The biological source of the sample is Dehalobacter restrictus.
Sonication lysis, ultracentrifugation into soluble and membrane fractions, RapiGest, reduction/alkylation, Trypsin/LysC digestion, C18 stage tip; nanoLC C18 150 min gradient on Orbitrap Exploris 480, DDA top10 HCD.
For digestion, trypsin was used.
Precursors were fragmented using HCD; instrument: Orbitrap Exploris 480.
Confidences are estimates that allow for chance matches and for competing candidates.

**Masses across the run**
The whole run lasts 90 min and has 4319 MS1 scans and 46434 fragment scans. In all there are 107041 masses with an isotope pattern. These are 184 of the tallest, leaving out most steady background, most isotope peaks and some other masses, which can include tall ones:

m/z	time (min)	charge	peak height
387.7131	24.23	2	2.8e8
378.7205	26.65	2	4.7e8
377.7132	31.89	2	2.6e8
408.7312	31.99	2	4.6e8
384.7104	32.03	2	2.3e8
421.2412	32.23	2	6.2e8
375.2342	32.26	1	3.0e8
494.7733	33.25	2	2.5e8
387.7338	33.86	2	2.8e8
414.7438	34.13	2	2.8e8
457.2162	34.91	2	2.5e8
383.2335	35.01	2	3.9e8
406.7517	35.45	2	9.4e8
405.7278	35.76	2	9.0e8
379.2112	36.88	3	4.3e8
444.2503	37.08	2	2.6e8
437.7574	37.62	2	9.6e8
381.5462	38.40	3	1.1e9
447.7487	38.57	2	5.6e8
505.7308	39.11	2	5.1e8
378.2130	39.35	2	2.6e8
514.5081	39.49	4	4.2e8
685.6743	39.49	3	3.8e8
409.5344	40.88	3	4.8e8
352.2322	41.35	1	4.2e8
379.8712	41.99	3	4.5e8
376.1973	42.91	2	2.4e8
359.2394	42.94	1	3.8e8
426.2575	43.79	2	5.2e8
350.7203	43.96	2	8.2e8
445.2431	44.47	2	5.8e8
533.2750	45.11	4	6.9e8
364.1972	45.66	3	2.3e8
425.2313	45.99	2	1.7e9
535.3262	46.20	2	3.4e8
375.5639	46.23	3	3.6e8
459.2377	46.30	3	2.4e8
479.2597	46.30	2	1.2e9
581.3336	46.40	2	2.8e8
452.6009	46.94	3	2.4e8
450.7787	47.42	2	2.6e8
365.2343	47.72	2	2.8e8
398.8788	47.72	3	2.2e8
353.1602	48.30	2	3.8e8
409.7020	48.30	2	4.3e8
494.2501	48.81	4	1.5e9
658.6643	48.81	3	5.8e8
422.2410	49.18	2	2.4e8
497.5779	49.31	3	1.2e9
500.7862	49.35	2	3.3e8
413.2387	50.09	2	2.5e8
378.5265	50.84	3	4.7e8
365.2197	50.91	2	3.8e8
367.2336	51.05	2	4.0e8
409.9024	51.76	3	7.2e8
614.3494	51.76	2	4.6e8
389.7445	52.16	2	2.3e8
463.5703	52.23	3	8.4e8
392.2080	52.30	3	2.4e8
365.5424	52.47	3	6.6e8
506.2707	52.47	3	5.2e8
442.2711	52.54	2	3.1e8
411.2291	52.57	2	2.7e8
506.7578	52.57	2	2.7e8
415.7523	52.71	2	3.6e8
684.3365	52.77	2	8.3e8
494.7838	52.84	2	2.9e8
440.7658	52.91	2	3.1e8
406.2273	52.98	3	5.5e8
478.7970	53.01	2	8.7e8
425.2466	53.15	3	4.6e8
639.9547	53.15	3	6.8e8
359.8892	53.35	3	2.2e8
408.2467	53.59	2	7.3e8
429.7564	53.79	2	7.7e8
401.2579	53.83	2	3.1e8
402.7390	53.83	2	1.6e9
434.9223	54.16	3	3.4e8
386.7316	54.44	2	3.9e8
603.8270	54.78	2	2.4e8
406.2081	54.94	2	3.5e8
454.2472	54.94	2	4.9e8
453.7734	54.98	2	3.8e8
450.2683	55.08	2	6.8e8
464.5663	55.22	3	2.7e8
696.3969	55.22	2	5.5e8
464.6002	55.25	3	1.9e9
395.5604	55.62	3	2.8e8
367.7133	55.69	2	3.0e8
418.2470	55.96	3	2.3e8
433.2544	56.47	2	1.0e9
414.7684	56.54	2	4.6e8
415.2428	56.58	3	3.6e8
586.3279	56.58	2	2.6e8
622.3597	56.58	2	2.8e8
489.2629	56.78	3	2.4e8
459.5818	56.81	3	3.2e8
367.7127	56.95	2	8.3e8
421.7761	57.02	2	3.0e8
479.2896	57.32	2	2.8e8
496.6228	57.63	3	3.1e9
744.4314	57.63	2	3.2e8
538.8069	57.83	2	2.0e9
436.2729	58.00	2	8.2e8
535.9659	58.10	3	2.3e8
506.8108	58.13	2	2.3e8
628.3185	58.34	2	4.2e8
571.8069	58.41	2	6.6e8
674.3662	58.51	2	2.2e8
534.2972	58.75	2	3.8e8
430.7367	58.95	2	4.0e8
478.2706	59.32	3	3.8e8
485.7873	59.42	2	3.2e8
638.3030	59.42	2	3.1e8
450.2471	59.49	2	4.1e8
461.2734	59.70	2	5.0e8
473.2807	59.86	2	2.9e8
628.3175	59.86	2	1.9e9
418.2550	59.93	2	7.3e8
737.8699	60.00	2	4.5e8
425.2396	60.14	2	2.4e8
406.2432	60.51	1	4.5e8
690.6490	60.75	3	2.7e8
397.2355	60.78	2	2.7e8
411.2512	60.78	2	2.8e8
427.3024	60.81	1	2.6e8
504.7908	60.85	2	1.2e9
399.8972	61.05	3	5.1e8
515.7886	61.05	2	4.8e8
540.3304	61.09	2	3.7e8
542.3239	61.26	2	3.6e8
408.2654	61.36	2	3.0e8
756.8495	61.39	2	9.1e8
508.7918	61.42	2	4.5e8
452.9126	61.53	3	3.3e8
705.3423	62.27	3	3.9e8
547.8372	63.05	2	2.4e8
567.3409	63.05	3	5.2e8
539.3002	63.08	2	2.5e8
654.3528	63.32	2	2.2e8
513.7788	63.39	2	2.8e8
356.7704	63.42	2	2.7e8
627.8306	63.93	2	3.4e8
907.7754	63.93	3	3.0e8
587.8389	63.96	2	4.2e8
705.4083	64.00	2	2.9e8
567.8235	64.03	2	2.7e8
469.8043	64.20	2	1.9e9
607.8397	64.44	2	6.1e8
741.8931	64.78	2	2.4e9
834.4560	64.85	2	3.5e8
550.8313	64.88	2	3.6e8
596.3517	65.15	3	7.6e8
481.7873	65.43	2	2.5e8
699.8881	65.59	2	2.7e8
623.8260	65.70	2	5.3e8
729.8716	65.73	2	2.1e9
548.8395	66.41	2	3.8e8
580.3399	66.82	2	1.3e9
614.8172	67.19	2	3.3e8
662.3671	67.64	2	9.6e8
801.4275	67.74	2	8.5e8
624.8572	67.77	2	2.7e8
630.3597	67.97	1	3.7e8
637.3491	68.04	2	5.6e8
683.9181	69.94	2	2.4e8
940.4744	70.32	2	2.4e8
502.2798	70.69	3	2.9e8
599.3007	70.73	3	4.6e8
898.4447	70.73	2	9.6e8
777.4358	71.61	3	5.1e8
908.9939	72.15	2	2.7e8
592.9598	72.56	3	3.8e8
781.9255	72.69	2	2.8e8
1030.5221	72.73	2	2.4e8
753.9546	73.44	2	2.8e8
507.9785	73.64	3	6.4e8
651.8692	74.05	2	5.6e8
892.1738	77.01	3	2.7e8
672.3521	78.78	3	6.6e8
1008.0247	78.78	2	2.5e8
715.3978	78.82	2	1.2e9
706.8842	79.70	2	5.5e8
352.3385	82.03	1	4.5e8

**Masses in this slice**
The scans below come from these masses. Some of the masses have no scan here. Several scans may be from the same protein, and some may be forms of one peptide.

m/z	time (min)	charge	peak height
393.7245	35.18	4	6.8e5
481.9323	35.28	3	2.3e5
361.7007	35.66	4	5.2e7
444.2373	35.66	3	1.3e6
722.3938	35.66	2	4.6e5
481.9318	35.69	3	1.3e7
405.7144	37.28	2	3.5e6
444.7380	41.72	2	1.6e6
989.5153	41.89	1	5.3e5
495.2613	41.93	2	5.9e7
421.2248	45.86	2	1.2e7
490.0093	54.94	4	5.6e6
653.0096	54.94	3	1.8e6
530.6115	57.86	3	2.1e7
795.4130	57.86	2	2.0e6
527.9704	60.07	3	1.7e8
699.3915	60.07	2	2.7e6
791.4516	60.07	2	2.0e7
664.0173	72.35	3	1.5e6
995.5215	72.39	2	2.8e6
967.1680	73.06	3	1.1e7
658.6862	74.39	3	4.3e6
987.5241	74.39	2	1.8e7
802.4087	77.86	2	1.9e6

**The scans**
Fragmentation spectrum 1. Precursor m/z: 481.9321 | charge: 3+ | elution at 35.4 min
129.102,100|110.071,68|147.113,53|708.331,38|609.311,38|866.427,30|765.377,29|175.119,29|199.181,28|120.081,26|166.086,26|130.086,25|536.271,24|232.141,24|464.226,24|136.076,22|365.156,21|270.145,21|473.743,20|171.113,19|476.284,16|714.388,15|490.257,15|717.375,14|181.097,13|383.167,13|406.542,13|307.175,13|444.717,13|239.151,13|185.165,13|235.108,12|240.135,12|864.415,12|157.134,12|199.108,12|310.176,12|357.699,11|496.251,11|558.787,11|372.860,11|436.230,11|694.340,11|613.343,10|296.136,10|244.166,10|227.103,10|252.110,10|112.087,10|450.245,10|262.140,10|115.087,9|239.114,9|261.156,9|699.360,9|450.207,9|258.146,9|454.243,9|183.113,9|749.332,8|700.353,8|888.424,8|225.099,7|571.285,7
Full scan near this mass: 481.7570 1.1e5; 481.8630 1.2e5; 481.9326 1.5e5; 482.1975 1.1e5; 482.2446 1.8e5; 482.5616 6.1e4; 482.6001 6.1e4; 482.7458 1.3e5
Leading candidate: LITHEHIRPDGR
Posterior probability: 90%
Source protein: Polyribonucleotide nucleotidyltransferase (pnp, A0A857DHG3)
Fragment annotation: 110.071 -> imm H, 112.087 -> imm R-NH3, 175.119 -> y1+, 199.181 -> a2+, 232.141 -> y2+, 372.860 -> y9+++, 406.542 -> y10+++, 490.257 -> y8++, 558.787 -> y9++, 609.311 -> y10++

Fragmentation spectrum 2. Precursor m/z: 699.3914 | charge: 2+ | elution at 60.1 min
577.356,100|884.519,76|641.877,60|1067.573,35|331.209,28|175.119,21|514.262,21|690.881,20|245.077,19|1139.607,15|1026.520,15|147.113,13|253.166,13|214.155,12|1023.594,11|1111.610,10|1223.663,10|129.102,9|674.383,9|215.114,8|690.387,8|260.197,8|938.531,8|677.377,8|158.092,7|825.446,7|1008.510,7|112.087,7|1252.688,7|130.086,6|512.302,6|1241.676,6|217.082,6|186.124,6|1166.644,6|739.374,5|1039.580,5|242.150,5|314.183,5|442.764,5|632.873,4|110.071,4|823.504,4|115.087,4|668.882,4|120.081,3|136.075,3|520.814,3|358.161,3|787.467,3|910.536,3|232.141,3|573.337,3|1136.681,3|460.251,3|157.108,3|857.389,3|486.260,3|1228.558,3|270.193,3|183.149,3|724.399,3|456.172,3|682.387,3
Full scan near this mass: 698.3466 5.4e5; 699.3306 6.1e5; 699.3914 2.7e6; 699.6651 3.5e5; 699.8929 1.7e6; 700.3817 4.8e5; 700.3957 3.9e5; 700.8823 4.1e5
Leading candidate: DEIRPITIEVGR
Posterior probability: 99%
Source protein: Polyribonucleotide nucleotidyltransferase (pnp, A0A857DHG3)
Fragment annotation: 112.087 -> imm R-NH3, 157.108 -> y1-H2O+, 158.092 -> y1-NH3+, 175.119 -> y1+, 215.114 -> y2-NH3+, 217.082 -> a2+, 232.141 -> y2+, 245.077 -> b2+, 270.193 -> int(IR), 314.183 -> y3-NH3+, 331.209 -> y3+, 358.161 -> b3+, 442.764 -> y8++, 460.251 -> y4+, 512.302 -> y9-NH3++, 514.262 -> b4+, 520.814 -> y9++, 573.337 -> y5+, 577.356 -> y10++, 632.873 -> y11-H2O++, 641.877 -> y11++, 674.383 -> y6+, 690.387 -> prec-H2O++, 690.881 -> prec-NH3++, 724.399 -> b6+, 787.467 -> y7+, 825.446 -> b7+, 884.519 -> y8+, 910.536 -> a8+, 938.531 -> b8+, 1023.594 -> y9-NH3+, 1039.580 -> a9+, 1067.573 -> b9+, 1136.681 -> y10-NH3+, 1166.644 -> b10+, 1223.663 -> b11+

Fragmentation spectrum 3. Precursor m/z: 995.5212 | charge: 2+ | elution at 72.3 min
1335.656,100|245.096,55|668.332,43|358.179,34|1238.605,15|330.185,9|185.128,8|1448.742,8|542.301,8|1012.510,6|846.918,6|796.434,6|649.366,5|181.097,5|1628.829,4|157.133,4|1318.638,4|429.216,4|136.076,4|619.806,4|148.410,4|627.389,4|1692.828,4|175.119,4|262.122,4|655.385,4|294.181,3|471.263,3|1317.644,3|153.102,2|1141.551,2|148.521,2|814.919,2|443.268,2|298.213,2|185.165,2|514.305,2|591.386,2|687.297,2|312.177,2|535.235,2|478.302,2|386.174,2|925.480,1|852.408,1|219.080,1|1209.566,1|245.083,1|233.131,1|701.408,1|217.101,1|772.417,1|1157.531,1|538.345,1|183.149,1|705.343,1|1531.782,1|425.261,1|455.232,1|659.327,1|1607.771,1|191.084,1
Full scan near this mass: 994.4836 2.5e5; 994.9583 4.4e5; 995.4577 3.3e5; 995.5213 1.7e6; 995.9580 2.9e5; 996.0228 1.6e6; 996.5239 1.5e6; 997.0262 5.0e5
Leading candidate: ALLPM(ox)IPPESEFPYTLR
Posterior probability: 99%
Source protein: Polyribonucleotide nucleotidyltransferase (pnp, A0A857DHG3)
Fragment annotation: 136.076 -> imm Y, 157.133 -> a2+, 175.119 -> y1+, 185.128 -> b2+, 217.101 -> int(PM(ox)-CO), 245.096 -> int(PM(ox)), 298.213 -> b3+, 358.179 -> int(LPM(ox)), 455.232 -> int(PM(ox)IP), 471.263 -> int(LLPM(ox)), 478.302 -> b5-CH4SO+, 514.305 -> a5+, 542.301 -> b5+, 591.386 -> b6-CH4SO+, 619.806 -> y10++, 627.389 -> a6+, 649.366 -> y5+, 655.385 -> b6+, 659.327 -> y11-H2O++, 668.332 -> y11++, 687.297 -> int(PPESEF), 796.434 -> y6+, 814.919 -> y14-CH4SO++, 846.918 -> y14++, 925.480 -> y7+, 1012.510 -> y8+, 1141.551 -> y9+, 1238.605 -> y10+, 1317.644 -> y11-H2O+, 1318.638 -> y11-NH3+, 1335.656 -> y11+, 1448.742 -> y12+, 1531.782 -> y13-CH4SO+, 1628.829 -> y14-CH4SO+, 1692.828 -> y14+

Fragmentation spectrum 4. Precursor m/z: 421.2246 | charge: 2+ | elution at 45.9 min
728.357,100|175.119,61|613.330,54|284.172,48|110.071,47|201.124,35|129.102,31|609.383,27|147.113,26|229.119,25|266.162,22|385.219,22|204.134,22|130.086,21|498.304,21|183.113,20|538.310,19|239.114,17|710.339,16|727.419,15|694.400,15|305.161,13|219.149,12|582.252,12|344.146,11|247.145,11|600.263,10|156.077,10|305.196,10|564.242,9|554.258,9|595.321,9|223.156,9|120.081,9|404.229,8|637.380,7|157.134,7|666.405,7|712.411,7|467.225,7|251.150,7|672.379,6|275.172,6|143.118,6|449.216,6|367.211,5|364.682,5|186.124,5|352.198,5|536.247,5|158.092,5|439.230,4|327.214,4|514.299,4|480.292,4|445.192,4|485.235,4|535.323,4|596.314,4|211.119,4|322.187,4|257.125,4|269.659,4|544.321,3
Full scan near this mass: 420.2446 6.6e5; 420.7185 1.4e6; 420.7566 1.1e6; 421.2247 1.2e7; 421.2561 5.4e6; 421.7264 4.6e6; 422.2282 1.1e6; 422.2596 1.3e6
Leading candidate: LDDLTHK
Posterior probability: 99%
Source protein: Polyribonucleotide nucleotidyltransferase (pnp, A0A857DHG3)
Fragment annotation: 110.071 -> imm H, 129.102 -> y1-H2O+, 130.086 -> y1-NH3+, 147.113 -> y1+, 201.124 -> a2+, 211.119 -> int(TH-CO), 229.119 -> b2+, 239.114 -> int(TH), 266.162 -> y2-H2O+, 284.172 -> y2+, 344.146 -> b3+, 352.198 -> int(LTH), 364.682 -> y6++, 367.211 -> y3-H2O+, 385.219 -> y3+, 445.192 -> int(DDLT), 467.225 -> int(DLTH), 480.292 -> y4-H2O+, 498.304 -> y4+, 595.321 -> y5-H2O+, 613.330 -> y5+, 728.357 -> y6+

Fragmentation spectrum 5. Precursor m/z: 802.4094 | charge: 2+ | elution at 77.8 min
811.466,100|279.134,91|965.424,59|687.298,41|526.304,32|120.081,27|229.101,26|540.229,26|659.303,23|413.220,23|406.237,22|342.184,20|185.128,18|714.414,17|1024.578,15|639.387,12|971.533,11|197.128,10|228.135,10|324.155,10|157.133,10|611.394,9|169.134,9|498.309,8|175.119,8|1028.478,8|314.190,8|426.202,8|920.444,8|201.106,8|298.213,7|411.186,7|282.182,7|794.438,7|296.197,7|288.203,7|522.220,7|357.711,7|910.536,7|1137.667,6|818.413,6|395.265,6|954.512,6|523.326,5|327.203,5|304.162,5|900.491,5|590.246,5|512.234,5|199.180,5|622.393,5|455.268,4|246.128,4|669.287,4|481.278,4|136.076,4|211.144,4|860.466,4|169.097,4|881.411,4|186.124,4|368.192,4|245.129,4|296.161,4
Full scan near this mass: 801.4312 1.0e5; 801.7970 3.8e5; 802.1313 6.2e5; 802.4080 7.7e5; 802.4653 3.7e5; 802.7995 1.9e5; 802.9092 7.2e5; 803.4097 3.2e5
Leading candidate: ALLPMIPPESEFPY
Posterior probability: 99%
Source protein: Polyribonucleotide nucleotidyltransferase (pnp, A0A857DHG3)
Fragment annotation: 120.081 -> imm F, 136.076 -> imm Y, 157.133 -> a2+, 185.128 -> b2+, 279.134 -> y2+, 298.213 -> b3+, 324.155 -> int(PPE), 342.184 -> int(LPM), 395.265 -> b4+, 411.186 -> int(PPES), 426.202 -> y3+, 455.268 -> int(LLPM), 498.309 -> a5+, 526.304 -> b5+, 540.229 -> int(PPESE), 590.246 -> int(PESEF), 611.394 -> a6+, 639.387 -> b6+, 687.298 -> int(PPESEF), 965.424 -> y8+

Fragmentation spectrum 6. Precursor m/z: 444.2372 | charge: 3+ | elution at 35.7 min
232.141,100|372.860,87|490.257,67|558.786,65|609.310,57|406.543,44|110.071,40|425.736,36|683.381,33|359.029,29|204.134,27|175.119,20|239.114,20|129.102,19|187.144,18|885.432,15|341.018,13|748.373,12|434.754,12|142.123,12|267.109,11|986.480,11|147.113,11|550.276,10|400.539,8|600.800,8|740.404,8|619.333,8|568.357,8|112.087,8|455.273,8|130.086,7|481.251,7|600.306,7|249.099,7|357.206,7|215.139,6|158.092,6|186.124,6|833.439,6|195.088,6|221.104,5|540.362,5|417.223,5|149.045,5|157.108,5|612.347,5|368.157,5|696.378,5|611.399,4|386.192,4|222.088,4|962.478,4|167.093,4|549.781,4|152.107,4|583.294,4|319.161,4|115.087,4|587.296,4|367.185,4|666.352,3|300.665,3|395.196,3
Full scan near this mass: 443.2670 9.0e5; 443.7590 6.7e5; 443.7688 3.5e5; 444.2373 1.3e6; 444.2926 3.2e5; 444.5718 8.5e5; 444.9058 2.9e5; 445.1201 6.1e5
Against scan 1, this peptide measures about 113.08 Da lighter. Recurring here: that scan's y1+, y2+, y8++, y9++, y9+++, y10++ and y10+++.
Leading candidate: ITHEHIRPDGR
Posterior probability: 99%
Source protein: Polyribonucleotide nucleotidyltransferase (pnp, A0A857DHG3)
Fragment annotation: 110.071 -> imm H, 112.087 -> imm R-NH3, 157.108 -> y1-H2O+, 158.092 -> y1-NH3+, 175.119 -> y1+, 187.144 -> a2+, 215.139 -> b2+, 221.104 -> int(TH-H2O), 232.141 -> y2+, 239.114 -> int(TH), 249.099 -> int(HE-H2O), 267.109 -> int(HE), 300.665 -> y5++, 357.206 -> y6++, 368.157 -> int(THE), 372.860 -> y9+++, 406.543 -> y10+++, 417.223 -> y7-NH3++, 425.736 -> y7++, 481.251 -> y8-H2O++, 490.257 -> y8++, 549.781 -> y9-H2O++, 558.786 -> y9++, 583.294 -> y5-NH3+, 600.306 -> y10-H2O++, 600.800 -> y10-NH3++, 609.310 -> y10++, 696.378 -> y6-NH3+, 833.439 -> y7-NH3+, 962.478 -> y8-NH3+

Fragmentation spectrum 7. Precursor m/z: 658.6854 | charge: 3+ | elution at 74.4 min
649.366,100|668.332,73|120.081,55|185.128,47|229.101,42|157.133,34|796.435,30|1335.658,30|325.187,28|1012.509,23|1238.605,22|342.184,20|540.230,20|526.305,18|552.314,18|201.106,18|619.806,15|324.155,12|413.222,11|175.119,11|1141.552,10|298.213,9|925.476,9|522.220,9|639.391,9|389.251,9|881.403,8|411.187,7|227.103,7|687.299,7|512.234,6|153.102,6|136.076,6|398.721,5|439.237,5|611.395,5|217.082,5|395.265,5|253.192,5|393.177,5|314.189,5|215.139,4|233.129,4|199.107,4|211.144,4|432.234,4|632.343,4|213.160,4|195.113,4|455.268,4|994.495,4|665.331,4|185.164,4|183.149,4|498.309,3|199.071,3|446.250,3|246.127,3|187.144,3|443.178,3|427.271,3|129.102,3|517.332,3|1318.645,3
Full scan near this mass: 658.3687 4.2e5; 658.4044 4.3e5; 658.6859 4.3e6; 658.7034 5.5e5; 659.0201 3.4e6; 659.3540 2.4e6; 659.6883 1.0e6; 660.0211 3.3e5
Relative to scan 3, this peptide measures about 15.99 Da lighter. Recurring here: scan 3's y6+, y7+, y8+, y9+, y10+, y10++, y11+ and y11++. Moved by the same mass: that scan's b5+ to 526.305, b6+ to 639.391.
Leading candidate: ALLPMIPPESEFPYTLR
Posterior probability: 99%
Source protein: Polyribonucleotide nucleotidyltransferase (pnp, A0A857DHG3)
Fragment annotation: 120.081 -> imm F, 136.076 -> imm Y, 157.133 -> a2+, 175.119 -> y1+, 183.149 -> int(LP-CO), 185.128 -> b2+, 187.144 -> int(TL-CO), 195.113 -> int(PP), 199.071 -> int(ES-H2O), 199.107 -> int(PE-CO), 201.106 -> int(PM-CO), 211.144 -> int(LP), 215.139 -> int(TL), 217.082 -> int(ES), 227.103 -> int(PE), 229.101 -> int(PM), 298.213 -> b3+, 324.155 -> int(PPE), 325.187 -> y5++, 342.184 -> int(LPM), 389.251 -> y3+, 395.265 -> b4+, 398.721 -> y6++, 411.187 -> int(PPES), 439.237 -> int(PMIP), 443.178 -> int(PESE), 455.268 -> int(LLPM), 498.309 -> a5+, 526.305 -> b5+, 540.230 -> int(PPESE), 552.314 -> y4+, 611.395 -> a6+, 619.806 -> y10++, 632.343 -> y5-NH3+, 639.391 -> b6+, 649.366 -> y5+, 665.331 -> int(PMIPPE), 668.332 -> y11++, 687.299 -> int(PPESEF), 796.435 -> y6+, 925.476 -> y7+, 994.495 -> y8-H2O+, 1012.509 -> y8+, 1141.552 -> y9+, 1238.605 -> y10+, 1335.658 -> y11+

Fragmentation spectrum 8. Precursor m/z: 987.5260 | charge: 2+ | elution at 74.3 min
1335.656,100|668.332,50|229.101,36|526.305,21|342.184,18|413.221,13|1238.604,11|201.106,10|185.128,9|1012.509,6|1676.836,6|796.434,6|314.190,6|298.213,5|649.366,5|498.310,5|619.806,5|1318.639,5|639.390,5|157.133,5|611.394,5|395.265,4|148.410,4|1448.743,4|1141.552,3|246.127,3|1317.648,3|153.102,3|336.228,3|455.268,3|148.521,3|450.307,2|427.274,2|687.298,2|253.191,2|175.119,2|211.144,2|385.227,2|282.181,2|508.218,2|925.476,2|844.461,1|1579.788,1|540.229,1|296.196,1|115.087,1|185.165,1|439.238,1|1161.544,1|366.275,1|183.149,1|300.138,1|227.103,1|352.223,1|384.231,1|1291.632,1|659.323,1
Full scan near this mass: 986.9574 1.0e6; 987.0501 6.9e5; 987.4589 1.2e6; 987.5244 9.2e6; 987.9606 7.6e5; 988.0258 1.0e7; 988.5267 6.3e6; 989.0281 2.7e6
Same neutral mass as scan 7, in a different charge state and at about the same time. The peaks in common include scan 7's y6+, y7+, y8+, y9+, y10+, y10++, y11+ and y11++.
Leading candidate: ALLPMIPPESEFPYTLR
Posterior probability: 99%
Source protein: Polyribonucleotide nucleotidyltransferase (pnp, A0A857DHG3)
Fragment annotation: 157.133 -> a2+, 175.119 -> y1+, 183.149 -> int(LP-CO), 185.128 -> b2+, 201.106 -> int(PM-CO), 211.144 -> int(LP), 227.103 -> int(PE), 229.101 -> int(PM), 298.213 -> b3+, 342.184 -> int(LPM), 395.265 -> b4+, 439.238 -> int(PMIP), 455.268 -> int(LLPM), 498.310 -> a5+, 526.305 -> b5+, 540.229 -> int(PPESE), 611.394 -> a6+, 619.806 -> y10++, 639.390 -> b6+, 649.366 -> y5+, 659.323 -> y11-H2O++, 668.332 -> y11++, 687.298 -> int(PPESEF), 796.434 -> y6+, 925.476 -> y7+, 1012.509 -> y8+, 1141.552 -> y9+, 1238.604 -> y10+, 1317.648 -> y11-H2O+, 1318.639 -> y11-NH3+, 1335.656 -> y11+, 1448.743 -> y12+, 1579.788 -> y13+, 1676.836 -> y14+

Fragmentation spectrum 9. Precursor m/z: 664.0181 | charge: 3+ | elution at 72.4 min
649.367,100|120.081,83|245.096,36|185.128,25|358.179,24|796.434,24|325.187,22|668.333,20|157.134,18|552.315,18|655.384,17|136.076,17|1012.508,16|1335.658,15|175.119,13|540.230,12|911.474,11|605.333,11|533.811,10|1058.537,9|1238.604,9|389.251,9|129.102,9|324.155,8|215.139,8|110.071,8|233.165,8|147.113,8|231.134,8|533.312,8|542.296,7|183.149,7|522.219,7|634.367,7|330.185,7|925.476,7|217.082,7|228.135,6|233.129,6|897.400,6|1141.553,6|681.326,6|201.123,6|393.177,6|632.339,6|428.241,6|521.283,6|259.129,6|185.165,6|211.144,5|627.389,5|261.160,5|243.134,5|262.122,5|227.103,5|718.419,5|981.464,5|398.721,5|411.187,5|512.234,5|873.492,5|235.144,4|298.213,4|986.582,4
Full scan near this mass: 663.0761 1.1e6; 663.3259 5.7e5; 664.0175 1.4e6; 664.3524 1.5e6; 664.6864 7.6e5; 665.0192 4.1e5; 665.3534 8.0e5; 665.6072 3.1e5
Same neutral mass as scan 3, in a different charge state and at about the same time. The peaks in common include scan 3's y5+, y6+, y7+, y8+, y9+, y10+, y11+ and y11++.
Leading candidate: ALLPM(ox)IPPESEFPYTLR
Posterior probability: 99%
Source protein: Polyribonucleotide nucleotidyltransferase (pnp, A0A857DHG3)
Fragment annotation: 120.081 -> imm F, 136.076 -> imm Y, 157.134 -> a2+, 175.119 -> y1+, 183.149 -> int(LP-CO), 185.128 -> b2+, 211.144 -> int(LP), 215.139 -> int(TL), 217.082 -> int(ES), 227.103 -> int(PE), 245.096 -> int(PM(ox)), 298.213 -> b3+, 324.155 -> int(PPE), 325.187 -> y5++, 358.179 -> int(LPM(ox)), 389.251 -> y3+, 398.721 -> y6++, 411.187 -> int(PPES), 540.230 -> int(PPESE), 542.296 -> b5+, 552.315 -> y4+, 627.389 -> a6+, 632.339 -> y5-NH3+, 649.367 -> y5+, 655.384 -> b6+, 668.333 -> y11++, 681.326 -> int(PM(ox)IPPE), 796.434 -> y6+, 925.476 -> y7+, 1012.508 -> y8+, 1141.553 -> y9+, 1238.604 -> y10+, 1335.658 -> y11+

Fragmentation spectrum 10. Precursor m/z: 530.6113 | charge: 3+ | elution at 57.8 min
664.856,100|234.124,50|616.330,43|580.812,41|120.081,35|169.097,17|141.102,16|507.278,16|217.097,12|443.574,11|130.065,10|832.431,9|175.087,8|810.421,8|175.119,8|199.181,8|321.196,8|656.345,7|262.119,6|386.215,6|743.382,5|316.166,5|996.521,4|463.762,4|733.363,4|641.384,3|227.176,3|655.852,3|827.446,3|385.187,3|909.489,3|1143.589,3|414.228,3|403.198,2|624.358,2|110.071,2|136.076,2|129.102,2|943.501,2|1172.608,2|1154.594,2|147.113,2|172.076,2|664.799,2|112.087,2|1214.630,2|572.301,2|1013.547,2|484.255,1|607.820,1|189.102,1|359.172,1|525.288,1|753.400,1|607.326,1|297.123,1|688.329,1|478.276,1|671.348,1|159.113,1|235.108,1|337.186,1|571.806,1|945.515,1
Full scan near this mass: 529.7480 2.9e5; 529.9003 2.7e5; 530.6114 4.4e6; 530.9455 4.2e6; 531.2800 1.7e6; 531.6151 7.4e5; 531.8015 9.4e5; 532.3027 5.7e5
Leading candidate: NFPAFSVGEVRPNR
Posterior probability: 99%
Source protein: Polyribonucleotide nucleotidyltransferase (pnp, A0A857DHG3)
Fragment annotation: 112.087 -> imm R-NH3, 120.081 -> imm F, 141.102 -> int(PA-CO), 169.097 -> int(PA), 175.119 -> y1+, 217.097 -> int(FS-H2O), 234.124 -> a2+, 235.108 -> int(FS), 262.119 -> b2+, 316.166 -> int(FPA), 321.196 -> y5++, 359.172 -> b3+, 386.215 -> y3+, 403.198 -> int(PAFS), 414.228 -> y7++, 443.574 -> y12+++, 463.762 -> y8++, 507.278 -> y9++, 525.288 -> y4-NH3+, 571.806 -> y10-H2O++, 572.301 -> y10-NH3++, 580.812 -> y10++, 607.326 -> y11-H2O++, 607.820 -> y11-NH3++, 616.330 -> y11++, 624.358 -> y5-NH3+, 641.384 -> y5+, 655.852 -> y12-H2O++, 656.345 -> y12-NH3++, 664.856 -> y12++, 753.400 -> y6-NH3+, 810.421 -> y7-NH3+, 827.446 -> y7+, 909.489 -> y8-NH3+, 996.521 -> y9-NH3+, 1013.547 -> y9+, 1143.589 -> y10-NH3+, 1214.630 -> y11-NH3+

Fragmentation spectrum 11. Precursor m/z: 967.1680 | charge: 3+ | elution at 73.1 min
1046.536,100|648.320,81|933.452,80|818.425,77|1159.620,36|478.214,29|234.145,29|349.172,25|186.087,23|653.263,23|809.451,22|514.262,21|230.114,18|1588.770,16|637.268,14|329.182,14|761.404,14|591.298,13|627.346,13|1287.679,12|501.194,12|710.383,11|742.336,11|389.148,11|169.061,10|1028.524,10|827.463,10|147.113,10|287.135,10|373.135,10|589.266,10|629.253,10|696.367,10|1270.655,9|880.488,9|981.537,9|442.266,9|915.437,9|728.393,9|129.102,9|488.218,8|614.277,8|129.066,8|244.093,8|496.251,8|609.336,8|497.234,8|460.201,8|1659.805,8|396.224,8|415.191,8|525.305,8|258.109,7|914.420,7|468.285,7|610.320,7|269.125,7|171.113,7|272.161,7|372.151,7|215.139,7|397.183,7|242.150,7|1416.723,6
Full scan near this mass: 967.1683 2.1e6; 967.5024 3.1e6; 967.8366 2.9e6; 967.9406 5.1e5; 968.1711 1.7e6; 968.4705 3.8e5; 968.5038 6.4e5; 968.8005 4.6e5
Leading candidate: GQTQVLTVATLGAAGDEQIIDGLGLEDSK
Posterior probability: 99%
Source protein: Polyribonucleotide nucleotidyltransferase (pnp, A0A857DHG3)
Fragment annotation: 129.066 -> int(GA), 129.102 -> y1-H2O+, 147.113 -> y1+, 169.061 -> b2-NH3+, 171.113 -> int(VA), 186.087 -> b2+, 215.139 -> int(LT), 230.114 -> int(QT), 234.145 -> y2+, 242.150 -> int(QI), 244.093 -> int(AGD), 258.109 -> int(EQ), 269.125 -> b3-H2O+, 272.161 -> int(TVA), 287.135 -> b3+, 329.182 -> int(TQV), 349.172 -> y3+, 373.135 -> int(DEQ), 397.183 -> b4-H2O+, 415.191 -> b4+, 442.266 -> int(TQVL), 460.201 -> y4-H2O+, 478.214 -> y4+, 496.251 -> b5-H2O+, 497.234 -> b5-NH3+, 514.262 -> b5+, 591.298 -> y5+, 609.336 -> b6-H2O+, 610.320 -> b6-NH3+, 627.346 -> b6+, 648.320 -> y6+, 710.383 -> b7-H2O+, 728.393 -> b7+, 761.404 -> y7+, 809.451 -> b8-H2O+, 818.425 -> y8+, 827.463 -> b8+, 880.488 -> b9-H2O+, 915.437 -> y9-H2O+, 933.452 -> y9+, 981.537 -> b10-H2O+, 1028.524 -> y10-H2O+, 1046.536 -> y10+, 1159.620 -> y11+, 1270.655 -> y12-NH3+, 1287.679 -> y12+, 1416.723 -> y13+, 1588.770 -> y15+, 1659.805 -> y16+

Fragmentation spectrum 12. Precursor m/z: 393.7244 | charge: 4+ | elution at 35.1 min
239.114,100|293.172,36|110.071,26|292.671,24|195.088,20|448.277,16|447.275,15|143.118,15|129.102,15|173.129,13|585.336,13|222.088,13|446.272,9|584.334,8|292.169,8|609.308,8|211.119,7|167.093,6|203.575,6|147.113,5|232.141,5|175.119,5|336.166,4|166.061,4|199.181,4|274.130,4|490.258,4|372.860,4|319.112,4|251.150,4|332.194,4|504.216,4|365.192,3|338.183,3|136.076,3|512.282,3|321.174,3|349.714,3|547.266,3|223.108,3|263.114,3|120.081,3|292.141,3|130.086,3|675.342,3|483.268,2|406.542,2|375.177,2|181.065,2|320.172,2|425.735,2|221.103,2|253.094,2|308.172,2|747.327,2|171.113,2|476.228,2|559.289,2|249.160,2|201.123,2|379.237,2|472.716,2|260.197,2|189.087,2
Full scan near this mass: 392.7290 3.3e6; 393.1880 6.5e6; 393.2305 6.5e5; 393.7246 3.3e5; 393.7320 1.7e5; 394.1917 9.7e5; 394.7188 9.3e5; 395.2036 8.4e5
Relative to scan 1, this peptide measures about 128.09 Da heavier. The peaks in common include that scan's y1+, y2+, y8++, y9+++, y10++ and y10+++.
Leading candidate: KLITHEHIRPDGR
Posterior probability: 75%
Runners-up: another sequence or form (confidence 25%)
Source protein: Polyribonucleotide nucleotidyltransferase (pnp, A0A857DHG3), if the peptide is right
Fragment annotation: 110.071 -> imm H, 175.119 -> y1+, 232.141 -> y2+, 372.860 -> y9+++, 406.542 -> y10+++, 425.735 -> y7++, 490.258 -> y8++, 609.308 -> y10++

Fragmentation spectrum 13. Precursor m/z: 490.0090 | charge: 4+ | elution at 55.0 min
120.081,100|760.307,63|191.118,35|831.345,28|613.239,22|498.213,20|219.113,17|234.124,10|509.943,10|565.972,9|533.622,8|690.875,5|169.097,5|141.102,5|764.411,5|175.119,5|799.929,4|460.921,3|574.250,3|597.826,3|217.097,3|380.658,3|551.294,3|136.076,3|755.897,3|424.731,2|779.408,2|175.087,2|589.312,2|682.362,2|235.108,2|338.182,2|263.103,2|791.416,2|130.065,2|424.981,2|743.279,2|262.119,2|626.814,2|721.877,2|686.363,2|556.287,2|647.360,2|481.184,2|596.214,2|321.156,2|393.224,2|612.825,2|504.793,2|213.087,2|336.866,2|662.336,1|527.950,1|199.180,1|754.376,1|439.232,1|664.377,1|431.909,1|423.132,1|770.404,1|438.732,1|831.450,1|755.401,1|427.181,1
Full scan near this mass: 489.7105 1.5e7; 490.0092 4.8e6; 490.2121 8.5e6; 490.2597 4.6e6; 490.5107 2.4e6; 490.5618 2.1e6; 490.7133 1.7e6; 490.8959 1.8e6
Against scan 10, this peptide measures about 367.19 Da heavier. Recurring here: that scan's b2+ and y1+. Shifted by that mass, divided by the ion's charge: scan 10's y5++ to 504.793 (y9++ here), y7++ to 597.826 (y11++ here), y8++ to 647.360 (y12++ here), y9++ to 690.875 (y13++ here), y10++ to 764.411 (y14++ here).
Leading candidate: NFPAFSVGEVRPNRGPGR
Posterior probability: 90%
Source protein: Polyribonucleotide nucleotidyltransferase (pnp, A0A857DHG3)
Fragment annotation: 120.081 -> imm F, 141.102 -> int(PA-CO), 169.097 -> int(PA), 175.119 -> y1+, 191.118 -> int(AF-CO), 217.097 -> int(FS-H2O), 219.113 -> int(AF), 234.124 -> a2+, 235.108 -> int(FS), 262.119 -> b2+, 336.866 -> y9+++, 424.731 -> y16++++, 424.981 -> y16++++ iso1, 431.909 -> y12+++, 460.921 -> y13+++, 504.793 -> y9++, 509.943 -> y14+++, 533.622 -> y15+++, 565.972 -> y16+++, 589.312 -> y11-NH3++, 597.826 -> y11++, 647.360 -> y12++, 682.362 -> y13-NH3++, 690.875 -> y13++, 755.401 -> y14-H2O++, 755.897 -> y14-NH3++, 764.411 -> y14++, 791.416 -> y15-NH3++, 799.929 -> y15++

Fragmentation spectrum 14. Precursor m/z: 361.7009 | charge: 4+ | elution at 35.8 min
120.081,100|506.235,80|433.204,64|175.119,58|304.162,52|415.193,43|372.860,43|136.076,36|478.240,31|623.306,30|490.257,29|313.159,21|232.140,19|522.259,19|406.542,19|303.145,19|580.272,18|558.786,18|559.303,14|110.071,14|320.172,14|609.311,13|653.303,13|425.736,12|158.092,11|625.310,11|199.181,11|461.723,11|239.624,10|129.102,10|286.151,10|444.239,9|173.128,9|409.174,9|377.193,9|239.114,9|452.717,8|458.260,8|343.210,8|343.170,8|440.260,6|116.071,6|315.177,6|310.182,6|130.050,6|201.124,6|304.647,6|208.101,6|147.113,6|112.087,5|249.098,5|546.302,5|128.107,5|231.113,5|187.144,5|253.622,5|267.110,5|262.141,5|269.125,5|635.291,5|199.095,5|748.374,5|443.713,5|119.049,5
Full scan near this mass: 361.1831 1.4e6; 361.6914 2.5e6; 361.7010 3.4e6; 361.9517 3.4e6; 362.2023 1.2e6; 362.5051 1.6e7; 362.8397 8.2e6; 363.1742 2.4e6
Same neutral mass as scan 1, at another charge and at about the same time. Shared peaks include scan 1's y1+, y2+, y8++, y9++, y9+++, y10++ and y10+++.
Leading candidate: LITHEHIRPDGR
Posterior probability: 99%
Source protein: Polyribonucleotide nucleotidyltransferase (pnp, A0A857DHG3)
Fragment annotation: 110.071 -> imm H, 112.087 -> imm R-NH3, 158.092 -> y1-NH3+, 175.119 -> y1+, 199.181 -> a2+, 232.140 -> y2+, 372.860 -> y9+++, 406.542 -> y10+++, 425.736 -> y7++, 444.239 -> y11+++, 490.257 -> y8++, 558.786 -> y9++, 609.311 -> y10++
Likely co-fragmented peptide: YRGEFEER (3+, m/z 362.51): 304.162 -> y2+, 320.172 -> b2+, 377.193 -> b3+, 433.204 -> y3+, 506.235 -> b4+, 580.272 -> y4+, 653.303 -> b5+

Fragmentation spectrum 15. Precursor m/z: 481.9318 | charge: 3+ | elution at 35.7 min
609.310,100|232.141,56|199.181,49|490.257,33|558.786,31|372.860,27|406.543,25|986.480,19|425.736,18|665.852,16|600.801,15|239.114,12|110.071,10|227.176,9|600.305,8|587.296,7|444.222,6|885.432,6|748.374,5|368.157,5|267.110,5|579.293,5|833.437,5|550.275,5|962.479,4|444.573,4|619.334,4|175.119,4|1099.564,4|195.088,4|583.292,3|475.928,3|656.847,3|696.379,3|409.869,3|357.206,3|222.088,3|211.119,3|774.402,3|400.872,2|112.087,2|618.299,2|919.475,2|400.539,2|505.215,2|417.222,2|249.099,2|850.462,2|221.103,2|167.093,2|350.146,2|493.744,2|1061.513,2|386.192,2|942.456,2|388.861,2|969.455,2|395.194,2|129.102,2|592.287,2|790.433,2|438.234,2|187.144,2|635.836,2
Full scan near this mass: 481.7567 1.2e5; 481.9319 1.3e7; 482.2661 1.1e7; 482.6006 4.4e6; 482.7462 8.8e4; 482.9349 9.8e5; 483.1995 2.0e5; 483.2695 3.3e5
Same precursor as scan 1 and at about the same time. Recurring here: that scan's y1+, y2+, y8++, y9++, y9+++, y10++ and y10+++.
Leading candidate: LITHEHIRPDGR
Posterior probability: 99%
Source protein: Polyribonucleotide nucleotidyltransferase (pnp, A0A857DHG3)
Fragment annotation: 110.071 -> imm H, 112.087 -> imm R-NH3, 175.119 -> y1+, 199.181 -> a2+, 211.119 -> int(TH-CO), 221.103 -> int(TH-H2O), 227.176 -> b2+, 232.141 -> y2+, 239.114 -> int(TH), 249.099 -> int(HE-H2O), 267.110 -> int(HE), 350.146 -> int(THE-H2O), 357.206 -> y6++, 368.157 -> int(THE), 372.860 -> y9+++, 406.543 -> y10+++, 417.222 -> y7-NH3++, 425.736 -> y7++, 444.222 -> y4+, 475.928 -> prec-H2O+++, 490.257 -> y8++, 505.215 -> int(THEH), 550.275 -> y9-NH3++, 558.786 -> y9++, 583.292 -> y5-NH3+, 600.305 -> y10-H2O++, 600.801 -> y10-NH3++, 609.310 -> y10++, 656.847 -> y11-H2O++, 665.852 -> y11++, 696.379 -> y6-NH3+, 833.437 -> y7-NH3+, 850.462 -> y7+, 962.479 -> y8-NH3+

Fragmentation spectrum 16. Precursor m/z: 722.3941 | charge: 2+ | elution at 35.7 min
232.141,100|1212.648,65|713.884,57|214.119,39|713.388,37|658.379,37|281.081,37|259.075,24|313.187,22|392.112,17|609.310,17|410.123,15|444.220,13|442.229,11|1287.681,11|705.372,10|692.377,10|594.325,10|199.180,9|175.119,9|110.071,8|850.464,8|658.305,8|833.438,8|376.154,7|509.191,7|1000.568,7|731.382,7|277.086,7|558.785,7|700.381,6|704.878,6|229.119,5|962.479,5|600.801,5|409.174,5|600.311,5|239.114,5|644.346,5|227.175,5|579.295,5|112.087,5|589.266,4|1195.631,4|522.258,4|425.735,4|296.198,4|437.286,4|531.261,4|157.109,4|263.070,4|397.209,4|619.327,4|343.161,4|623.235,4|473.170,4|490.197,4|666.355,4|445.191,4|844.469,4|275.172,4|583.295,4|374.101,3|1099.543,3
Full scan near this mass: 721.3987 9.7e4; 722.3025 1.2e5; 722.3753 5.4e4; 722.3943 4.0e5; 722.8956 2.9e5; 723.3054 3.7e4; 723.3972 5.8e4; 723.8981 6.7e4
Same neutral mass as scan 15, at another charge and at about the same time. Recurring here: that scan's b2+, y1+, y2+, y4+, y7+, y7++, y9++ and y10++.
Leading candidate: LITHEHIRPDGR
Posterior probability: 99%
Source protein: Polyribonucleotide nucleotidyltransferase (pnp, A0A857DHG3)
Fragment annotation: 110.071 -> imm H, 112.087 -> imm R-NH3, 157.109 -> y1-H2O+, 175.119 -> y1+, 199.180 -> a2+, 227.175 -> b2+, 232.141 -> y2+, 239.114 -> int(TH), 425.735 -> y7++, 444.220 -> y4+, 558.785 -> y9++, 583.295 -> y5-NH3+, 594.325 -> b5+, 600.801 -> y10-NH3++, 609.310 -> y10++, 713.388 -> prec-H2O++, 713.884 -> prec-NH3++, 731.382 -> b6+, 833.438 -> y7-NH3+, 844.469 -> b7+, 850.464 -> y7+, 962.479 -> y8-NH3+, 1000.568 -> b8+, 1099.543 -> y9-NH3+, 1195.631 -> b10-NH3+, 1212.648 -> b10+

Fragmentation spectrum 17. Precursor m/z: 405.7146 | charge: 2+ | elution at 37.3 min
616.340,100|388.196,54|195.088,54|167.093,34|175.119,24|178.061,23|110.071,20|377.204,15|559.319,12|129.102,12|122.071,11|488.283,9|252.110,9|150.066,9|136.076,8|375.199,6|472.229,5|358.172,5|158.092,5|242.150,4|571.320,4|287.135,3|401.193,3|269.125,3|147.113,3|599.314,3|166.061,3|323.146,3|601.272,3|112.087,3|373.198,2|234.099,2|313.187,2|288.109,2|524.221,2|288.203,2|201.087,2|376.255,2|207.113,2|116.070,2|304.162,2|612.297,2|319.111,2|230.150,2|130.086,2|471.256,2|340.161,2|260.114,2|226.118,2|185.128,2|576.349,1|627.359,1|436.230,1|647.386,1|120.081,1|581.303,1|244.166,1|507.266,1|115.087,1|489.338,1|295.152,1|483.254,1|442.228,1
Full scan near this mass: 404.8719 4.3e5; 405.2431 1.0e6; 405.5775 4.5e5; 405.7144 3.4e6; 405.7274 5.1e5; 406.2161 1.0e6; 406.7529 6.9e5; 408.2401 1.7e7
Leading candidate: GHGALAER
Posterior probability: 99%
Source protein: Polyribonucleotide nucleotidyltransferase (pnp, A0A857DHG3)
Fragment annotation: 110.071 -> imm H, 112.087 -> imm R-NH3, 158.092 -> y1-NH3+, 167.093 -> a2+, 175.119 -> y1+, 185.128 -> int(AL), 195.088 -> b2+, 201.087 -> int(AE), 234.099 -> b3-H2O+, 242.150 -> int(GAL), 252.110 -> b3+, 287.135 -> y2-NH3+, 295.152 -> a4+, 304.162 -> y2+, 313.187 -> int(GALA), 323.146 -> b4+, 358.172 -> y3-NH3+, 375.199 -> y3+, 377.204 -> y7++, 436.230 -> b5+, 471.256 -> y4-NH3+, 488.283 -> y4+, 507.266 -> b6+, 559.319 -> y5+, 599.314 -> y6-NH3+, 616.340 -> y6+

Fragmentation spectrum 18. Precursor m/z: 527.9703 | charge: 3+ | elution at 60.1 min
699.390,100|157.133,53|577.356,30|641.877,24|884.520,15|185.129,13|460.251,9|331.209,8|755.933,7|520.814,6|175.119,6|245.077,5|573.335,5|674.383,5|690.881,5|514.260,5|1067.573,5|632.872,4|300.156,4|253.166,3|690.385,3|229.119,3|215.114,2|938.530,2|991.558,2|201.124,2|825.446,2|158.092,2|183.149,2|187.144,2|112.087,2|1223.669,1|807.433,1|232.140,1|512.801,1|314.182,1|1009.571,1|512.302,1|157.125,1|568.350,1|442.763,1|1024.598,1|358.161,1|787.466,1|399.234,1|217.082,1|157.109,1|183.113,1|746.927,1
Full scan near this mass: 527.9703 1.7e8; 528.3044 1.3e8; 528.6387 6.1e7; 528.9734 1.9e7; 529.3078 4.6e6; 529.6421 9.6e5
Against scan 2, this peptide measures about 184.12 Da heavier. The two peak together, so the shorter may have broken off the longer in the ion source. The peaks in common include scan 2's y5+, y6+, y7+, y8+, y8++, y9++, y10++ and y11++. Moved by the same mass: scan 2's b7+ to 1009.571 (b9+ here).
Leading candidate: ALDEIRPITIEVGR
Posterior probability: 99%
Source protein: Polyribonucleotide nucleotidyltransferase (pnp, A0A857DHG3)
Fragment annotation: 112.087 -> imm R-NH3, 157.109 -> y1-H2O+, 157.133 -> a2+, 158.092 -> y1-NH3+, 175.119 -> y1+, 185.129 -> b2+, 201.124 -> int(LD-CO), 215.114 -> y2-NH3+, 217.082 -> int(DE-CO), 229.119 -> int(LD), 232.140 -> y2+, 245.077 -> int(DE), 300.156 -> b3+, 314.182 -> y3-NH3+, 331.209 -> y3+, 358.161 -> int(LDE), 399.234 -> int(EIR), 442.763 -> y8++, 460.251 -> y4+, 512.302 -> y9-NH3++, 512.801 -> y9-NH3++ iso1, 514.260 -> int(DEIR), 520.814 -> y9++, 568.350 -> y10-H2O++, 573.335 -> y5+, 577.356 -> y10++, 632.872 -> y11-H2O++, 641.877 -> y11++, 674.383 -> y6+, 690.385 -> y12-H2O++, 690.881 -> y12-NH3++, 699.390 -> y12++, 746.927 -> y13-H2O++, 755.933 -> y13++, 787.466 -> y7+, 884.520 -> y8+, 991.558 -> b9-H2O+, 1009.571 -> b9+

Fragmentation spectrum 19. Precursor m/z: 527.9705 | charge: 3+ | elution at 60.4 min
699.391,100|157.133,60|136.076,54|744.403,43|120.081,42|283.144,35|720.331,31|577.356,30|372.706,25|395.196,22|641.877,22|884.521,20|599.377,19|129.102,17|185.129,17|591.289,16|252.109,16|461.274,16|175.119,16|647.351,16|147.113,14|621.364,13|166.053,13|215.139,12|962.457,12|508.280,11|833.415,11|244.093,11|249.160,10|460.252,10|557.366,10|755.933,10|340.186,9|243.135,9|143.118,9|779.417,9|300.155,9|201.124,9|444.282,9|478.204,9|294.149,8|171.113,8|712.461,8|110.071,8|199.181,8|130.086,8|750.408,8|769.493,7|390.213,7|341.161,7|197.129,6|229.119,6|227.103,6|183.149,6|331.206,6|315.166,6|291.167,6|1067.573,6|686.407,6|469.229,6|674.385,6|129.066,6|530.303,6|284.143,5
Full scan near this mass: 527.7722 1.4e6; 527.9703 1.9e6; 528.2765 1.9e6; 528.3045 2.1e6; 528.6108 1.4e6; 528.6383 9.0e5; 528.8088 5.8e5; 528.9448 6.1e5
Same precursor as scan 18 and at about the same time. Recurring here: scan 18's y3+, y4+, y6+, y8+, y10++, y11++, y12++ and y13++.
Leading candidate: ALDEIRPITIEVGR
Posterior probability: 99%
Source protein: Polyribonucleotide nucleotidyltransferase (pnp, A0A857DHG3)
Fragment annotation: 157.133 -> a2+, 175.119 -> y1+, 185.129 -> b2+, 300.155 -> b3+, 331.206 -> y3+, 460.252 -> y4+, 577.356 -> y10++, 641.877 -> y11++, 674.385 -> y6+, 699.391 -> y12++, 755.933 -> y13++, 884.521 -> y8+
Likely co-fragmented peptide: NHPELELELITM(ox)K (3+, m/z 528.28): 147.113 -> y1+, 252.109 -> b2+, 294.149 -> y2+, 395.196 -> y3+, 478.204 -> b4+, 508.280 -> y4+, 591.289 -> b5+, 621.364 -> y5+, 720.331 -> b6+, 750.408 -> y6+, 833.415 -> b7+, 962.457 -> b8+

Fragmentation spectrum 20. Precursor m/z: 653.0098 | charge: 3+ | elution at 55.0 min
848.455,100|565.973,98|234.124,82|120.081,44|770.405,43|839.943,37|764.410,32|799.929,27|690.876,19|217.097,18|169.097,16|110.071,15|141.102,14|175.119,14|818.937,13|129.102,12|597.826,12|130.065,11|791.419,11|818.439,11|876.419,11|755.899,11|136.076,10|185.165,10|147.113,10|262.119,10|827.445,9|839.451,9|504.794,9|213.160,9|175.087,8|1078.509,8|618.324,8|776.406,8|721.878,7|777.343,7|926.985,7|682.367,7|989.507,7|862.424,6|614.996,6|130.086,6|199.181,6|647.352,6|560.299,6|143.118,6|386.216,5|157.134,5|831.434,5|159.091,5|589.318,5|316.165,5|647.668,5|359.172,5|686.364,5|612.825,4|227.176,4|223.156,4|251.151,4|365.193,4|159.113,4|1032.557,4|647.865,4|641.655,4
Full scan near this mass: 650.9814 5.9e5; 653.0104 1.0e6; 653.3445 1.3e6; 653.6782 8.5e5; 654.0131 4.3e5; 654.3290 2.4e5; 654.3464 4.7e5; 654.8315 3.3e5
Same neutral mass as scan 13, at another charge and at about the same time. The peaks in common include that scan's b2+, y1+, y9++, y11++, y13++, y14++, y15++ and y16+++.
Leading candidate: NFPAFSVGEVRPNRGPGR
Posterior probability: 99%
Source protein: Polyribonucleotide nucleotidyltransferase (pnp, A0A857DHG3)
Fragment annotation: 120.081 -> imm F, 141.102 -> int(PA-CO), 169.097 -> int(PA), 175.119 -> y1+, 234.124 -> a2+, 262.119 -> b2+, 316.165 -> int(FPA), 359.172 -> b3+, 386.216 -> y4+, 504.794 -> y9++, 565.973 -> y16+++, 589.318 -> y11-NH3++, 597.826 -> y11++, 614.996 -> y17+++, 682.367 -> y13-NH3++, 690.876 -> y13++, 755.899 -> y14-NH3++, 764.410 -> y14++, 791.419 -> y15-NH3++, 799.929 -> y15++, 839.451 -> y16-H2O++, 839.943 -> y16-NH3++, 848.455 -> y16++

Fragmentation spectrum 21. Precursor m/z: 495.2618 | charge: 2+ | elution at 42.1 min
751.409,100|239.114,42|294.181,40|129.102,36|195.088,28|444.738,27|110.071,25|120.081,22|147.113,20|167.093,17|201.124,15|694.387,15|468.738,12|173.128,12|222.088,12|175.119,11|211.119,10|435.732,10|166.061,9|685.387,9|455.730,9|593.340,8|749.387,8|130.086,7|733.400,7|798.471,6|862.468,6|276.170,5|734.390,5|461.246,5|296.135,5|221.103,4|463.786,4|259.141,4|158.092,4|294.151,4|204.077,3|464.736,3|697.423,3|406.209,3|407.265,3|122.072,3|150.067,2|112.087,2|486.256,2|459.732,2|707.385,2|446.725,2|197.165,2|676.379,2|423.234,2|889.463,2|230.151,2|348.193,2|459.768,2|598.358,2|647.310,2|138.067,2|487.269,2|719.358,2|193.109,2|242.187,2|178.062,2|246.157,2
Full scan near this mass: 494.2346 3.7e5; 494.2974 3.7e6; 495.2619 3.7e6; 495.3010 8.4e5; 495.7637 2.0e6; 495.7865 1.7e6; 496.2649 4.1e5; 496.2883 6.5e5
Leading candidate: THGTGLFTR
Posterior probability: 99%
Source protein: Polyribonucleotide nucleotidyltransferase (pnp, A0A857DHG3)
Fragment annotation: 110.071 -> imm H, 112.087 -> imm R-NH3, 120.081 -> imm F, 158.092 -> y1-NH3+, 167.093 -> int(HG-CO), 175.119 -> y1+, 195.088 -> int(HG), 211.119 -> a2+, 221.103 -> b2-H2O+, 239.114 -> b2+, 259.141 -> y2-NH3+, 296.135 -> b3+, 406.209 -> y3-NH3+, 423.234 -> y3+, 435.732 -> y8-H2O++, 444.738 -> y8++, 486.256 -> prec-H2O++, 593.340 -> y5+, 676.379 -> y6-H2O+, 694.387 -> y6+, 733.400 -> y7-H2O+, 734.390 -> y7-NH3+, 751.409 -> y7+
Likely co-fragmented peptide: KLGGLEVM(ox)K (2+, m/z 495.79): 147.113 -> y1+, 242.187 -> b2+, 598.358 -> b6+, 697.423 -> b7+, 749.387 -> y7+, 862.468 -> y8+

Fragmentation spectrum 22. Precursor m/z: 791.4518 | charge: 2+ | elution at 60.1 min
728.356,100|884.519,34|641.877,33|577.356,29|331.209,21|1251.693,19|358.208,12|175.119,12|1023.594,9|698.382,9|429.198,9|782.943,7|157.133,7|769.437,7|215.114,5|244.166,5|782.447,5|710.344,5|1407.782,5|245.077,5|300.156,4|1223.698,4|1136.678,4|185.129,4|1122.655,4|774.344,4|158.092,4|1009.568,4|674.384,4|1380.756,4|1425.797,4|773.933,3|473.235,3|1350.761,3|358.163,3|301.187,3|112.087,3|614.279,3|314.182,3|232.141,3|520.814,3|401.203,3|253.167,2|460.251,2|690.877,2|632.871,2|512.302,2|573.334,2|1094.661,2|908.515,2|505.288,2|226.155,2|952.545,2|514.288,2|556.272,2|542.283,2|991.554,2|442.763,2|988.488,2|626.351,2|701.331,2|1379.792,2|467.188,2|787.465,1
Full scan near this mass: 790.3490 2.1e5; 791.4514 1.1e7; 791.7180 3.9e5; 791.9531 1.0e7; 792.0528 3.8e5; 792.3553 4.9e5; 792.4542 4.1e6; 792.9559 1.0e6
The same neutral mass as scan 18, at another charge and at about the same time. Shared peaks include that scan's y5+, y6+, y7+, y8+, y8++, y9++, y10++ and y11++.
Leading candidate: ALDEIRPITIEVGR
Posterior probability: 99%
Source protein: Polyribonucleotide nucleotidyltransferase (pnp, A0A857DHG3)
Fragment annotation: 112.087 -> imm R-NH3, 157.133 -> a2+, 158.092 -> y1-NH3+, 175.119 -> y1+, 185.129 -> b2+, 215.114 -> y2-NH3+, 232.141 -> y2+, 245.077 -> int(DE), 300.156 -> b3+, 314.182 -> y3-NH3+, 331.209 -> y3+, 358.163 -> int(LDE), 401.203 -> a4+, 429.198 -> b4+, 442.763 -> y8++, 460.251 -> y4+, 505.288 -> b9++, 512.302 -> y9-NH3++, 514.288 -> a5+, 520.814 -> y9++, 542.283 -> b5+, 573.334 -> y5+, 577.356 -> y10++, 626.351 -> b11++, 632.871 -> y11-H2O++, 641.877 -> y11++, 674.384 -> y6+, 690.877 -> y12-NH3++, 698.382 -> b6+, 782.447 -> prec-H2O++, 782.943 -> prec-NH3++, 787.465 -> y7+, 884.519 -> y8+, 908.515 -> b8+, 991.554 -> b9-H2O+, 1009.568 -> b9+, 1023.594 -> y9-NH3+, 1094.661 -> a10+, 1122.655 -> b10+, 1136.678 -> y10-NH3+, 1223.698 -> a11+, 1251.693 -> b11+, 1350.761 -> b12+, 1379.792 -> a13+, 1380.756 -> y12-NH3+, 1407.782 -> b13+

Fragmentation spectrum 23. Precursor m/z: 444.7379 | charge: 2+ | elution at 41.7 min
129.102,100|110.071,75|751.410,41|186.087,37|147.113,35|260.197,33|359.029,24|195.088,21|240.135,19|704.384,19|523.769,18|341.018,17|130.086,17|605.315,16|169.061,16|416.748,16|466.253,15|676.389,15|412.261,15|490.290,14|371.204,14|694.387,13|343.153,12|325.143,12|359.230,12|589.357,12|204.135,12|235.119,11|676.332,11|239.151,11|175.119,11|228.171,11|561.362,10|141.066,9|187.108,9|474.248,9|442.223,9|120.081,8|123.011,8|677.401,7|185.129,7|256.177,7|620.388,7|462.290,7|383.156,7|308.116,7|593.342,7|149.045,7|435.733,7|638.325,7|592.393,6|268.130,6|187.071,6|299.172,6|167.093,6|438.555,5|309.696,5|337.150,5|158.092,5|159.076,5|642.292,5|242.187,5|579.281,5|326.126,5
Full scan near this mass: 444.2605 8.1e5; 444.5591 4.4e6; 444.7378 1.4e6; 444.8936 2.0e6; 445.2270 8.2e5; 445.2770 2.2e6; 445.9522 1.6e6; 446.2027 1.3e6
Relative to scan 21, the neutral mass is about 101.05 Da lighter. The peaks in common include scan 21's y1+, y5+, y6+ and y7+. Shifted by that mass: that scan's b3+ to 195.088 (b2+ here).
Leading candidate: HGTGLFTR
Posterior probability: 75%
Runners-up: another sequence or form (confidence 25%)
Source protein: Polyribonucleotide nucleotidyltransferase (pnp, A0A857DHG3), if the peptide is right
Fragment annotation: 110.071 -> imm H, 120.081 -> imm F, 158.092 -> y1-NH3+, 167.093 -> a2+, 175.119 -> y1+, 195.088 -> b2+, 435.733 -> prec-H2O++, 593.342 -> y5+, 694.387 -> y6+, 751.410 -> y7+

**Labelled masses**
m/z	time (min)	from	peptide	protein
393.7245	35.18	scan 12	KLITHEHIRPDGR (uncertain)	pnp, if the peptide is right
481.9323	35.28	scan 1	LITHEHIRPDGR	pnp
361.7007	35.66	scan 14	LITHEHIRPDGR	pnp
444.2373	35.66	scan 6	ITHEHIRPDGR	pnp
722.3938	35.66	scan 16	LITHEHIRPDGR	pnp
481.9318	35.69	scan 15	LITHEHIRPDGR	pnp
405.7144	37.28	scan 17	GHGALAER	pnp
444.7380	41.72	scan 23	HGTGLFTR (uncertain)	pnp, if the peptide is right
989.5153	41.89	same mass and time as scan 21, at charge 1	THGTGLFTR	pnp
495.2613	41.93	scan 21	THGTGLFTR	pnp
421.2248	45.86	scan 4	LDDLTHK	pnp
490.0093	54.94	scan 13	NFPAFSVGEVRPNRGPGR	pnp
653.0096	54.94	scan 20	NFPAFSVGEVRPNRGPGR	pnp
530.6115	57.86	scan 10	NFPAFSVGEVRPNR	pnp
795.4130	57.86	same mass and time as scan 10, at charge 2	NFPAFSVGEVRPNR	pnp
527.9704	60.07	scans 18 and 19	ALDEIRPITIEVGR	pnp
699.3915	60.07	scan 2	DEIRPITIEVGR	pnp
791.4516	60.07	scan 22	ALDEIRPITIEVGR	pnp
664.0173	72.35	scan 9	ALLPM(ox)IPPESEFPYTLR	pnp
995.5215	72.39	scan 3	ALLPM(ox)IPPESEFPYTLR	pnp
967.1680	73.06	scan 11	GQTQVLTVATLGAAGDEQIIDGLGLEDSK	pnp
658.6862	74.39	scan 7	ALLPMIPPESEFPYTLR	pnp
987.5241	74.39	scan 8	ALLPMIPPESEFPYTLR	pnp
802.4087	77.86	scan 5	ALLPMIPPESEFPY	pnp

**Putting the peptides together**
- Scans 1, 2, 3, 4, 5, 6, 7, 8, 9, 10, 11, 13, 14, 15, 16, 17, 18, 19, 20, 21 and 22: 12 peptides of Polyribonucleotide nucleotidyltransferase (pnp, A0A857DHG3). These scans cover residues 302-308, 313-338, 342-379, 386-403 and 407-431 of its 712 residues. Scans 12 and 23 may belong here too.